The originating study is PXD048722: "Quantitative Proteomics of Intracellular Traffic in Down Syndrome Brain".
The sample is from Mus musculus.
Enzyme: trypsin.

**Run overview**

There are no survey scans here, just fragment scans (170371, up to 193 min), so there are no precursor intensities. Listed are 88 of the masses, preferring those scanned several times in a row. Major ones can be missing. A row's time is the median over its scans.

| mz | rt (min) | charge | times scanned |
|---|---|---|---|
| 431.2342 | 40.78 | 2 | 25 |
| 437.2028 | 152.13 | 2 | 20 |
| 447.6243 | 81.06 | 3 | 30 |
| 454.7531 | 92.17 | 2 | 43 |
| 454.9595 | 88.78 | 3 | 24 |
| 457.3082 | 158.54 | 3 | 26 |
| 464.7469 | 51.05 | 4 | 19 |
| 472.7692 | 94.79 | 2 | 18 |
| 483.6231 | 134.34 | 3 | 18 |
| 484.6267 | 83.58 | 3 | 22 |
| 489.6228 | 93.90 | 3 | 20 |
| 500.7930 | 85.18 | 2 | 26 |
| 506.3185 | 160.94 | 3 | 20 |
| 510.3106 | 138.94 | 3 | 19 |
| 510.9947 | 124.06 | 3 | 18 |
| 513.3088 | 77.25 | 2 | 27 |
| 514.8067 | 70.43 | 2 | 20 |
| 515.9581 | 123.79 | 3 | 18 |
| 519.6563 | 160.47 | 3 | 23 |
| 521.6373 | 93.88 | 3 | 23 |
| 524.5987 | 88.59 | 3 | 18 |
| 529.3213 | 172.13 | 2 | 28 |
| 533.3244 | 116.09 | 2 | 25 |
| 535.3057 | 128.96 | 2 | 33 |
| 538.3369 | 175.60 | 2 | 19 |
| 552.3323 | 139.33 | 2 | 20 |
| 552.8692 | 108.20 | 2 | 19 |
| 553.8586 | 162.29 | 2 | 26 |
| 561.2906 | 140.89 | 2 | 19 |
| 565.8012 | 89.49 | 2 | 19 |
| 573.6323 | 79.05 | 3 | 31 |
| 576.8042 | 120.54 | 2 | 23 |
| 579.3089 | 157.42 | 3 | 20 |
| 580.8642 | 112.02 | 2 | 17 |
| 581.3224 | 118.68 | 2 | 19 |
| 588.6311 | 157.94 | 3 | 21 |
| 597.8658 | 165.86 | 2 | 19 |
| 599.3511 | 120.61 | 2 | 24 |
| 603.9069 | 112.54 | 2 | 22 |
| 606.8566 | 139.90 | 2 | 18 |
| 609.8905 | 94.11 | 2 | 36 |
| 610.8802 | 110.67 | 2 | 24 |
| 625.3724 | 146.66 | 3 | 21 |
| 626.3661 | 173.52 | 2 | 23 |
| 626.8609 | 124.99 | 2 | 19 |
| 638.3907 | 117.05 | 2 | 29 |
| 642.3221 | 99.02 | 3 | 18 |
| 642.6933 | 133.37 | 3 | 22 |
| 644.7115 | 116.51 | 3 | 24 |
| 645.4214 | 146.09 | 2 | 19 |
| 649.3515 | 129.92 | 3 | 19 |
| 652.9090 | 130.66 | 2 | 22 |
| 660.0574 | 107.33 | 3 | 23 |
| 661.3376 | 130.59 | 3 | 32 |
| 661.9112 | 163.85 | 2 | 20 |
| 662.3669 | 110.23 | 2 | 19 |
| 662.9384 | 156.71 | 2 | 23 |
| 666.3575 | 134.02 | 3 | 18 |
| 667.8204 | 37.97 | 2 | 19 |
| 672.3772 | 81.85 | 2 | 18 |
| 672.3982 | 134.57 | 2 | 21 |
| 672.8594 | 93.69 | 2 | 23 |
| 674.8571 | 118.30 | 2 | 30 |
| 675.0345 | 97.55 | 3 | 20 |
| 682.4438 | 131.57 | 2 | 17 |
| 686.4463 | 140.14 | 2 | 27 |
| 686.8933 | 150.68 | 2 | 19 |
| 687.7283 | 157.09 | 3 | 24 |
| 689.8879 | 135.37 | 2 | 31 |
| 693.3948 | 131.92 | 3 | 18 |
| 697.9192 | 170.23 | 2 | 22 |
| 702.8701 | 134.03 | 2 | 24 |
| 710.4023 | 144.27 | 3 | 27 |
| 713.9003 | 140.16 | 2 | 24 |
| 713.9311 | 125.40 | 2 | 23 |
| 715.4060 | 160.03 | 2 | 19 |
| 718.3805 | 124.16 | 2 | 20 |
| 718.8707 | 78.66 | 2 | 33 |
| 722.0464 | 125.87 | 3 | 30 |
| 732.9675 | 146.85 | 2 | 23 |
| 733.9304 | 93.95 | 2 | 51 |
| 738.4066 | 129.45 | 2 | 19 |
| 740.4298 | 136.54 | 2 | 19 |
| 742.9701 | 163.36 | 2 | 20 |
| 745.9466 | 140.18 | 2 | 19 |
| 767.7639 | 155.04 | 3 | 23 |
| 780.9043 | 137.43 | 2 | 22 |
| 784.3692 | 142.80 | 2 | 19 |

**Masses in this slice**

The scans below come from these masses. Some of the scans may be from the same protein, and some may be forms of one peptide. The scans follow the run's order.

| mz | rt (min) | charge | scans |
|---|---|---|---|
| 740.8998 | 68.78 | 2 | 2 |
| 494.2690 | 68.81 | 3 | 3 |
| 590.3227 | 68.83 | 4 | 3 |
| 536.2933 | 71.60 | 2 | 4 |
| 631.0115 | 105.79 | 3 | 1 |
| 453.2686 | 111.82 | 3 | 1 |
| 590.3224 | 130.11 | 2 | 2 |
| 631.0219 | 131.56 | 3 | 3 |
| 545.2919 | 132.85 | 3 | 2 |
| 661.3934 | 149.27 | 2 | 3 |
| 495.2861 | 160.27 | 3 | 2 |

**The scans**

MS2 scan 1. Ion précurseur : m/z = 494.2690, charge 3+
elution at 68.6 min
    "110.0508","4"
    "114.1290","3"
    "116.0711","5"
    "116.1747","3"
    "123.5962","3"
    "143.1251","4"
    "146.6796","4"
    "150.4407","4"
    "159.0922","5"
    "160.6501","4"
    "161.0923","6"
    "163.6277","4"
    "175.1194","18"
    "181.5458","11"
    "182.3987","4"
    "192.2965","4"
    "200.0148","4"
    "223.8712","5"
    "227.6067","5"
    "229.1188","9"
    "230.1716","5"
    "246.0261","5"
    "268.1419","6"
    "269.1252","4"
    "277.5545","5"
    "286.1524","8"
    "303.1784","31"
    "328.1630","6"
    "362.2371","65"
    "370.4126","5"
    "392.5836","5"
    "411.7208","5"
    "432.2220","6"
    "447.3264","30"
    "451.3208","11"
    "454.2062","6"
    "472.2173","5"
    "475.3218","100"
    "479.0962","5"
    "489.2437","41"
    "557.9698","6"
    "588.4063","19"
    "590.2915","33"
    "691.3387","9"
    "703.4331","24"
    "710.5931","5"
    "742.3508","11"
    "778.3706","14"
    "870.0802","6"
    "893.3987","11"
Best candidate: [+304.2071]-GIIDSTTGEQR (confident, 99%)
Matched peaks: 175.1194 [y1]; 303.1784 [y2]; 432.2220 [y3]; 489.2437 [y4]; 590.2915 [y5]; 691.3387 [y6]; 778.3706 [y7]; 893.3987 [y8]; 362.2371 [b1]; 475.3218 [b2]; 588.4063 [b3]; 703.4331 [b4]; 286.1524 [y2-17]; 472.2173 [y4-17]; 447.3264 [a2]; 229.1188 [ID internal]

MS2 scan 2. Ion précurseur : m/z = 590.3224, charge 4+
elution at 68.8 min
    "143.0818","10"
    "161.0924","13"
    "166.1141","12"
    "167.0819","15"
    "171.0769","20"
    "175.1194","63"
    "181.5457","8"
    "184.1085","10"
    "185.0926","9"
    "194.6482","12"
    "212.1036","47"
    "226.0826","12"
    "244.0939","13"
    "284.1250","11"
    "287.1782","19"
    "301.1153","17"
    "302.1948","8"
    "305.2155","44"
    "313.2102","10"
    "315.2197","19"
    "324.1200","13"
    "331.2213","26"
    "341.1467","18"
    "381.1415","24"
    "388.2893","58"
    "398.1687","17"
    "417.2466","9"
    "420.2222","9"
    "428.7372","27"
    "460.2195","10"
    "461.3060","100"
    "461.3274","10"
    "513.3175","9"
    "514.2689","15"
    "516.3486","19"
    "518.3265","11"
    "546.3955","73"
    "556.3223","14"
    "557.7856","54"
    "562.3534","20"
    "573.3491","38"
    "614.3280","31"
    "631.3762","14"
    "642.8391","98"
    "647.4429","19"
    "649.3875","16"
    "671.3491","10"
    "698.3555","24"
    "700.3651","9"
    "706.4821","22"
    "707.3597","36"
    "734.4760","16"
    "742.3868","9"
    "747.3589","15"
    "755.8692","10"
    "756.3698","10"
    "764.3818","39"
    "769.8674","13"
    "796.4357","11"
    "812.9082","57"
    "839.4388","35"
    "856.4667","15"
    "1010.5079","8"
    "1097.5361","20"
Best candidate: LK[+304.2071]TSPNEGLSGNPADLERR (confident, 99%)
Matched peaks: 175.1194 [y1]; 331.2213 [y2]; 166.1141 [y2^2+]; 573.3491 [y4]; 287.1782 [y4^2+]; 856.4667 [y7]; 428.7372 [y7^2+]; 514.2689 [y9^2+]; 557.7856 [y10^2+]; 614.3280 [y11^2+]; 642.8391 [y12^2+]; 707.3597 [y13^2+]; 764.3818 [y14^2+]; 812.9082 [y15^2+]; 546.3955 [b2]; 647.4429 [b3]; 734.4760 [b4]; 313.2102 [y2-18]; 556.3223 [y4-17]; 671.3491 [y5-17]; 742.3868 [y6-17]; 839.4388 [y7-17]; 420.2222 [y7-17^2+]; 1010.5079 [y9-17]; 1097.5361 [y10-17]; 698.3555 [y13-18^2+]; 755.8692 [y14-17^2+]; 315.2197 [b3-18^2+]; 706.4821 [a4]; 167.0819 [SP-18 internal]; 184.1085 [PN-28 internal]; 185.0926 [SP internal]; 212.1036 [PN internal]; 226.0826 [NE-18 internal]; 244.0939 [NE internal]; 284.1250 [PAD internal]; 301.1153 [NEG internal]; 341.1467 [PNE internal]; 398.1687 [PNEG internal]; 305.2155 [tag ion]; 756.3698 [y14-17^2+ isotope]

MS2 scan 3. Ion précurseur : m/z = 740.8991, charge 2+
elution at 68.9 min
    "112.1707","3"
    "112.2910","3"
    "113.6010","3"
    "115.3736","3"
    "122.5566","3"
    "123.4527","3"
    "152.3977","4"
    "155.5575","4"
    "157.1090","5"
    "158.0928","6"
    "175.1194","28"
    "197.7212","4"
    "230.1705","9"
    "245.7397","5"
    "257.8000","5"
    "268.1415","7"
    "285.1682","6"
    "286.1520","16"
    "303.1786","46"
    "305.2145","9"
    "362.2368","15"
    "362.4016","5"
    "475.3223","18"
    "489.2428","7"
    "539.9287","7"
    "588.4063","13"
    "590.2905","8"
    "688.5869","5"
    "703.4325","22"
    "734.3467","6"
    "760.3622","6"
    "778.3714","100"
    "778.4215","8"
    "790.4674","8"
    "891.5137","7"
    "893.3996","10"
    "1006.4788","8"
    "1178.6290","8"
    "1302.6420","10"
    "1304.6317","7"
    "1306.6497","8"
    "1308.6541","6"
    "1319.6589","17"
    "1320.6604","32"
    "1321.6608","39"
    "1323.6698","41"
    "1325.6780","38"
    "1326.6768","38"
Same neutral mass as scan 1, at another charge and at about the same time. Shared peaks include scan 1's b3, b4, y1, y2, y4, y5, y7 and y8.
Best candidate: [+304.2071]-GIIDSTTGEQR (confident, 99%)
Matched peaks: 175.1194 [y1]; 303.1786 [y2]; 489.2428 [y4]; 590.2905 [y5]; 778.3714 [y7]; 893.3996 [y8]; 1006.4788 [y9]; 362.2368 [b1]; 475.3223 [b2]; 588.4063 [b3]; 703.4325 [b4]; 790.4674 [b5]; 891.5137 [b6]; 1178.6290 [b9]; 157.1090 [y1-18]; 158.0928 [y1-17]; 285.1682 [y2-18]; 286.1520 [y2-17]; 760.3622 [y7-18]; 305.2145 [tag ion]

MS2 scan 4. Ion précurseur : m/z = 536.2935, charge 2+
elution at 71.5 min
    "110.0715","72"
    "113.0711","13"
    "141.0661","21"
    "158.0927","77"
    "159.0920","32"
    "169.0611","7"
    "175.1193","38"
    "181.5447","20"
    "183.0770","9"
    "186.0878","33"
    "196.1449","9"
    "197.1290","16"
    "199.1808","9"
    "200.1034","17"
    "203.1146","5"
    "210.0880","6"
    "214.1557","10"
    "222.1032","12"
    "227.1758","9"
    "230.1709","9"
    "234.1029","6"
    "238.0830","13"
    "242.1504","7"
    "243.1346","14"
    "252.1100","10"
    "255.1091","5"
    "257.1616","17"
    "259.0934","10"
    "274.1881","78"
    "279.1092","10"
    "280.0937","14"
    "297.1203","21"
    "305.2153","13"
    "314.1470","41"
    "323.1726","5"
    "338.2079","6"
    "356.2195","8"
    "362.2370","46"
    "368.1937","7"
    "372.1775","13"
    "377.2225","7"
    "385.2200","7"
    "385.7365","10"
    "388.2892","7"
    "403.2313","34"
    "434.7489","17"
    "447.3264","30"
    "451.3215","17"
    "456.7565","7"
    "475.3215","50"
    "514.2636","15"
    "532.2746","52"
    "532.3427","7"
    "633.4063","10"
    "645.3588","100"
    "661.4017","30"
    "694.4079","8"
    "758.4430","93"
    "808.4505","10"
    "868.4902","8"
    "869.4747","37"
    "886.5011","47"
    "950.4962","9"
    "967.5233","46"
Best candidate: [+42.0106]-DRLIEVER (likely, 65%); or [+42.0106]-DRLIEEVR (unlikely, 35%)
Two adjacent residues could be the other way round.
Matched peaks, assuming the first: 175.1193 [y1]; 403.2313 [y3]; 532.2746 [y4]; 645.3588 [y5]; 758.4430 [y6]; 314.1470 [b2]; 158.0927 [y1-17]; 385.2200 [y3-18]; 514.2636 [y4-18]; 297.1203 [b2-17]; 338.2079 [LIE-18 internal]; 356.2195 [LIE internal]

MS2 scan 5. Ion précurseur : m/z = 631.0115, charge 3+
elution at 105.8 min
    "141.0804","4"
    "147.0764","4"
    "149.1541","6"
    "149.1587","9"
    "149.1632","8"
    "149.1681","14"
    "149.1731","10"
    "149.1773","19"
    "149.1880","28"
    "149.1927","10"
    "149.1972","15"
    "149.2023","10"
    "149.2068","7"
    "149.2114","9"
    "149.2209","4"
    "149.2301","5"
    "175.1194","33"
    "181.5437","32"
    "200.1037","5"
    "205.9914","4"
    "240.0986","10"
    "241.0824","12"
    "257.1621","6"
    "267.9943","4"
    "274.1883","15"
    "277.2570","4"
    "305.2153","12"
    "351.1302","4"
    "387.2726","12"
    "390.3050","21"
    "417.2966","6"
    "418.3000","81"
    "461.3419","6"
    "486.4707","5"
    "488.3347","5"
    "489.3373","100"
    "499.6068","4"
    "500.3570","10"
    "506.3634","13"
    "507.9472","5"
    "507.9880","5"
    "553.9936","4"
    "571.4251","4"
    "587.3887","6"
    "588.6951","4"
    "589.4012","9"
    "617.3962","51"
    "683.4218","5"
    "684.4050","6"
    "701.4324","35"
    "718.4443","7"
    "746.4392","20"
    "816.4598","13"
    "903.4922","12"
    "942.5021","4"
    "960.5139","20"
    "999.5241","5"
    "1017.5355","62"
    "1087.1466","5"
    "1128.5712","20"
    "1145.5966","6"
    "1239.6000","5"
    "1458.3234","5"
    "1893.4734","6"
Best candidate: [+304.2071]-LAQEQGGSDNSLLVR (confident, 99%)
Matched peaks: 175.1194 [y1]; 274.1883 [y2]; 387.2726 [y3]; 500.3570 [y4]; 587.3887 [y5]; 701.4324 [y6]; 816.4598 [y7]; 903.4922 [y8]; 960.5139 [y9]; 1017.5355 [y10]; 1145.5966 [y11]; 418.3000 [b1]; 489.3373 [b2]; 617.3962 [b3]; 746.4392 [b4]; 257.1621 [y2-17]; 683.4218 [y6-18]; 684.4050 [y6-17]; 942.5021 [y9-18]; 999.5241 [y10-18]; 1128.5712 [y11-17]; 390.3050 [a1]; 461.3419 [a2]; 589.4012 [a3]; 718.4443 [a4]; 200.1037 [AQ internal]; 305.2153 [tag ion]

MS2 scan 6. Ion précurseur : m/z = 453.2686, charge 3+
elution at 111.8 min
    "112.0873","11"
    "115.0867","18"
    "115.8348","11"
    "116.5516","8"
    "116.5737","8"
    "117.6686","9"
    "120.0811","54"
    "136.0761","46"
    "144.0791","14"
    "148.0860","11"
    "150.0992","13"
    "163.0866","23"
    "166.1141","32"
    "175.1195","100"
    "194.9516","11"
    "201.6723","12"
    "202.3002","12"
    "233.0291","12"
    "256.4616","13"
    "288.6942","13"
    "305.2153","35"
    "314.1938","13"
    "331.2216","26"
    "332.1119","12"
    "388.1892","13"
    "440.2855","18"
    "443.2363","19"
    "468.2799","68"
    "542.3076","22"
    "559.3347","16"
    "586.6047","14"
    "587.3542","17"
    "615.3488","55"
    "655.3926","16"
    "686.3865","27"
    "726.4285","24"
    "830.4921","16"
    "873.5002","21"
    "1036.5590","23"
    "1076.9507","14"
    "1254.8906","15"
Best candidate: [+304.2071]-YFALVERR (confident, 99%)
Matched peaks: 175.1195 [y1]; 331.2216 [y2]; 166.1141 [y2^2+]; 559.3347 [y4]; 468.2799 [b1]; 615.3488 [b2]; 686.3865 [b3]; 314.1938 [y2-17]; 443.2363 [y3-17]; 542.3076 [y4-17]; 655.3926 [y5-17]; 726.4285 [y6-17]; 873.5002 [y7-17]; 440.2855 [a1]; 587.3542 [a2]; 112.0873 [imm. R-17]; 120.0811 [imm. F]; 136.0761 [imm. Y]; 305.2153 [tag ion]

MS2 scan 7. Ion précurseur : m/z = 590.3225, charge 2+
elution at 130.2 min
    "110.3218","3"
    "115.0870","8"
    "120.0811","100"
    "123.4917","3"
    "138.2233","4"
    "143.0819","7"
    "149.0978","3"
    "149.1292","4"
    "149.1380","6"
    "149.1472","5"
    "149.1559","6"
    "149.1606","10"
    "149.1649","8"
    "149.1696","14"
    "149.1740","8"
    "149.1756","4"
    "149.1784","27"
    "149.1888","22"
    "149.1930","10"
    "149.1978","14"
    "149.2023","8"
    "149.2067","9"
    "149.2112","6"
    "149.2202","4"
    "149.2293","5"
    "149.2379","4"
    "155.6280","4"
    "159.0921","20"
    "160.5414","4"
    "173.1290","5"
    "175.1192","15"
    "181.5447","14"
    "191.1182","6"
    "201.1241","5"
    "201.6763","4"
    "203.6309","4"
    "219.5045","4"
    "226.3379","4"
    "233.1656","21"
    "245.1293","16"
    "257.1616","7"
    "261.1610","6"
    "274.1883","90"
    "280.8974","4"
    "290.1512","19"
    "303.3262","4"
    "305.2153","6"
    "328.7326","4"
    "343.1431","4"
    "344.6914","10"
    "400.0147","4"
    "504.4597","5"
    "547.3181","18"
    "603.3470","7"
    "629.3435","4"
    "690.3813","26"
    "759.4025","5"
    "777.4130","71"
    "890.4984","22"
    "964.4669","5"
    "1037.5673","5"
Best candidate: AAFLSSLTDVR (confident, 99%)
Matched peaks: 175.1192 [y1]; 274.1883 [y2]; 603.3470 [y5]; 777.4130 [y7]; 890.4984 [y8]; 1037.5673 [y9]; 143.0819 [b2]; 290.1512 [b3]; 690.3813 [b7]; 257.1616 [y2-17]; 759.4025 [y7-18]; 115.0870 [a2]; 173.1290 [LS-28 internal]; 201.1241 [LS internal]; 233.1656 [FL-28 internal]; 261.1610 [FL internal]; 120.0811 [imm. F]

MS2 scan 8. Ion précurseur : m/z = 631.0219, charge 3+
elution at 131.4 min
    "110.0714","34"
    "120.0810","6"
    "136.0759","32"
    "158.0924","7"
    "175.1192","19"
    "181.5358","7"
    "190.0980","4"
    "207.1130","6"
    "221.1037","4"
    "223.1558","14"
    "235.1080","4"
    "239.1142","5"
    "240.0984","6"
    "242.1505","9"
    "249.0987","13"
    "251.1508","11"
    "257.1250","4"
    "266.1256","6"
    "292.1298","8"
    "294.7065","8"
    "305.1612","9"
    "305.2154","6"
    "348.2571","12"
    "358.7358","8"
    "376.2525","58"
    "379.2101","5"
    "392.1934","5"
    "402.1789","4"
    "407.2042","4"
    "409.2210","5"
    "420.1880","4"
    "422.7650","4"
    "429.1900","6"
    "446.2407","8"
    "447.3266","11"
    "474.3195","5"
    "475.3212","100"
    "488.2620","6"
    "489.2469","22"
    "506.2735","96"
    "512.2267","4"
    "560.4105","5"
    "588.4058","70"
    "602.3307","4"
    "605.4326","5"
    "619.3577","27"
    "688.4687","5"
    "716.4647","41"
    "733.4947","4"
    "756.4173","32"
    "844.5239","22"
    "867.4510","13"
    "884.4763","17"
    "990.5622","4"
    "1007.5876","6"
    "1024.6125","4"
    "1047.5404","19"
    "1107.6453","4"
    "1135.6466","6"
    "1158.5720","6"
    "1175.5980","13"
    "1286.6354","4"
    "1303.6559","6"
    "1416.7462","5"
Best candidate: [+304.2071]-AVLQQYQHLPSFR (confident, 99%)
Matched peaks: 175.1192 [y1]; 409.2210 [y3]; 506.2735 [y4]; 619.3577 [y5]; 756.4173 [y6]; 884.4763 [y7]; 1047.5404 [y8]; 1175.5980 [y9]; 1303.6559 [y10]; 1416.7462 [y11]; 376.2525 [b1]; 475.3212 [b2]; 588.4058 [b3]; 716.4647 [b4]; 844.5239 [b5]; 1007.5876 [b6]; 1135.6466 [b7]; 158.0924 [y1-17]; 305.1612 [y2-17]; 392.1934 [y3-17]; 488.2620 [y4-18]; 489.2469 [y4-17]; 602.3307 [y5-17]; 867.4510 [y7-17]; 1158.5720 [y9-17]; 1286.6354 [y10-17]; 990.5622 [b6-17]; 348.2571 [a1]; 447.3266 [a2]; 560.4105 [a3]; 688.4687 [a4]; 1107.6453 [a7]; 207.1130 [SF-28 internal]; 223.1558 [HL-28 internal]; 235.1080 [SF internal]; 242.1505 [LQ internal]; 251.1508 [HL internal]; 257.1250 [QQ internal]; 266.1256 [QH internal]; 292.1298 [QY internal]; 379.2101 [QHL internal]; 420.1880 [QQY internal]; 429.1900 [YQH internal]; 110.0714 [imm. H]; 120.0810 [imm. F]; 136.0759 [imm. Y]; 305.2154 [tag ion]

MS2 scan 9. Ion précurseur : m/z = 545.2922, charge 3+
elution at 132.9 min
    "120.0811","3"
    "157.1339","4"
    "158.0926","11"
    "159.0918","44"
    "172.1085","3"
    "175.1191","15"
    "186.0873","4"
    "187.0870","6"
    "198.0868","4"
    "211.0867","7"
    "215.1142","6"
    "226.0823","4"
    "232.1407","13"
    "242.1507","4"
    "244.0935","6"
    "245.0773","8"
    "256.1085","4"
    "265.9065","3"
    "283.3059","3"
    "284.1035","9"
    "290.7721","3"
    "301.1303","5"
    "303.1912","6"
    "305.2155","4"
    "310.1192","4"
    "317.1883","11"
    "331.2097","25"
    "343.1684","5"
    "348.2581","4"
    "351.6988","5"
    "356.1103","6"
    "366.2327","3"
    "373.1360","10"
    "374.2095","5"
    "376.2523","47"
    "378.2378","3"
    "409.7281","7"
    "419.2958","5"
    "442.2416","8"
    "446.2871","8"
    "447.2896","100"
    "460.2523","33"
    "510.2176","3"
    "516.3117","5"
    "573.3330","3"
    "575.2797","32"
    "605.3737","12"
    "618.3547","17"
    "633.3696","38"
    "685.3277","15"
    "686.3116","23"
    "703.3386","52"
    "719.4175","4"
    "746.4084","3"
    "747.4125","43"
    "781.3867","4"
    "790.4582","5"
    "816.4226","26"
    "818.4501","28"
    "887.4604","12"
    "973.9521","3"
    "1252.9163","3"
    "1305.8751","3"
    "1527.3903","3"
Best candidate: [+304.2071]-AAWNALQDEVGR (confident, 99%)
Matched peaks: 175.1191 [y1]; 232.1407 [y2]; 331.2097 [y3]; 460.2523 [y4]; 575.2797 [y5]; 703.3386 [y6]; 816.4226 [y7]; 887.4604 [y8]; 376.2523 [b1]; 447.2896 [b2]; 633.3696 [b3]; 747.4125 [b4]; 818.4501 [b5]; 158.0926 [y1-17]; 215.1142 [y2-17]; 442.2416 [y4-18]; 685.3277 [y6-18]; 686.3116 [y6-17]; 343.1684 [y6-18^2+]; 348.2581 [a1]; 419.2958 [a2]; 605.3737 [a3]; 719.4175 [a4]; 790.4582 [a5]; 186.0873 [NA internal]; 242.1507 [LQ internal]; 244.0935 [QD internal]; 245.0773 [DE internal]; 301.1303 [WN internal]; 373.1360 [QDE internal]; 159.0918 [imm. W]; 305.2155 [tag ion]

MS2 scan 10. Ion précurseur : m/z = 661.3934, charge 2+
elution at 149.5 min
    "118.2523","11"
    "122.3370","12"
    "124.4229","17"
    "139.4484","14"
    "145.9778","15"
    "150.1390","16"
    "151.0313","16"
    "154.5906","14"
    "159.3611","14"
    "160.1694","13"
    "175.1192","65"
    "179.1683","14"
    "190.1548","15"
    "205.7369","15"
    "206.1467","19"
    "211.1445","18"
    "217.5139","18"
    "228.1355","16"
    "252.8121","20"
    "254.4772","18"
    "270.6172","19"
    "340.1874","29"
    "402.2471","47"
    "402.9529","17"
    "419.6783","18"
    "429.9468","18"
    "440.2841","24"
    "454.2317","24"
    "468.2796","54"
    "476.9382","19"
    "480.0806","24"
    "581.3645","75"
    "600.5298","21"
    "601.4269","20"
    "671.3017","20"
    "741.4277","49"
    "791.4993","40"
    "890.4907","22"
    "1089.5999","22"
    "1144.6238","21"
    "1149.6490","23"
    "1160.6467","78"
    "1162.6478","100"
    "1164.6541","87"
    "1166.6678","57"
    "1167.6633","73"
Best candidate: [+304.2071]-YLPLENLR (possible, 50%)
Matched peaks: 175.1192 [y1]; 402.2471 [y3]; 741.4277 [y6]; 468.2796 [b1]; 581.3645 [b2]; 791.4993 [b4]; 440.2841 [a1]; 340.1874 [PLE internal]; 454.2317 [PLEN internal]

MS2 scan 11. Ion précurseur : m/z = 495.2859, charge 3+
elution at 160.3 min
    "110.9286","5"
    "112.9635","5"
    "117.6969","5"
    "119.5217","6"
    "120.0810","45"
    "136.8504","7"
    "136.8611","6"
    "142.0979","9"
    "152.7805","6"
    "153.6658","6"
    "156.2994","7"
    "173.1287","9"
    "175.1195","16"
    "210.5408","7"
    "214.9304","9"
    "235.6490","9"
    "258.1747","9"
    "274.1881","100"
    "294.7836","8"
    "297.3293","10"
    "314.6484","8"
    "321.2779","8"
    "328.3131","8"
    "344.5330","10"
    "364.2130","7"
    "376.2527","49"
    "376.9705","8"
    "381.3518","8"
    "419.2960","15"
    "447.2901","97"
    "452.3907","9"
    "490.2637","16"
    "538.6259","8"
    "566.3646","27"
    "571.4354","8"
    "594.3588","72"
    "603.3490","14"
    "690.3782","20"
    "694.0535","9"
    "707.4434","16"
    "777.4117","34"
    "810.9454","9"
Relative to scan 7, this peptide measures about 304.21 Da heavier. Shared peaks include that scan's y1, y2, y5 and y7. Shifted by that mass: that scan's b2 to 447.2901, b3 to 594.3588.
Best candidate: [+304.2071]-AAFLSSLTDVR (confident, 99%)
Matched peaks: 175.1195 [y1]; 274.1881 [y2]; 490.2637 [y4]; 603.3490 [y5]; 690.3782 [y6]; 777.4117 [y7]; 376.2527 [b1]; 447.2901 [b2]; 594.3588 [b3]; 707.4434 [b4]; 419.2960 [a2]; 566.3646 [a3]; 120.0810 [imm. F]

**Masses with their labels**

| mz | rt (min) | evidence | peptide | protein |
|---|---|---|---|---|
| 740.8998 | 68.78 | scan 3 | [+304.2071]-GIIDSTTGEQR | a variant or close relative of Atp2b1 |
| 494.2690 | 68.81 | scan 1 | [+304.2071]-GIIDSTTGEQR | a variant or close relative of Atp2b1 |
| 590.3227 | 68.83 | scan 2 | LK[+304.2071]TSPNEGLSGNPADLERR | Atp2b1 |
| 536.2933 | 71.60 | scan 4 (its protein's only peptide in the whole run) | [+42.0106]-DRLIEVER (uncertain) | Ccdc88a, if the peptide is right (rests on one peptide) |
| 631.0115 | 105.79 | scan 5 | [+304.2071]-LAQEQGGSDNSLLVR | Vps51 |
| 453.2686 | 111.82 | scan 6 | [+304.2071]-YFALVERR | Vps51 |
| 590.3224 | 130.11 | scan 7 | AAFLSSLTDVR | Vps51 |
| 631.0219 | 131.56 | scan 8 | [+304.2071]-AVLQQYQHLPSFR | Vps51 |
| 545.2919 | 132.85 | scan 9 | [+304.2071]-AAWNALQDEVGR | Opa3 |
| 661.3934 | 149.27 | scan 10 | [+304.2071]-YLPLENLR (uncertain) | Erbb4, if the peptide is right |
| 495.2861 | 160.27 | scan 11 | [+304.2071]-AAFLSSLTDVR | Vps51 |

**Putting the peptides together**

- Scans 1, 2 and 3: 2 peptides of Plasma membrane calcium-transporting ATPase 1 (Atp2b1, G5E829) or of its close relatives.
- Scans 5, 6, 7, 8 and 11: 4 peptides of Vacuolar protein sorting-associated protein 51 homolog (Vps51, Q3UVL4). These scans cover residues 208-220, 348-370 and 416-426 of its 782 residues.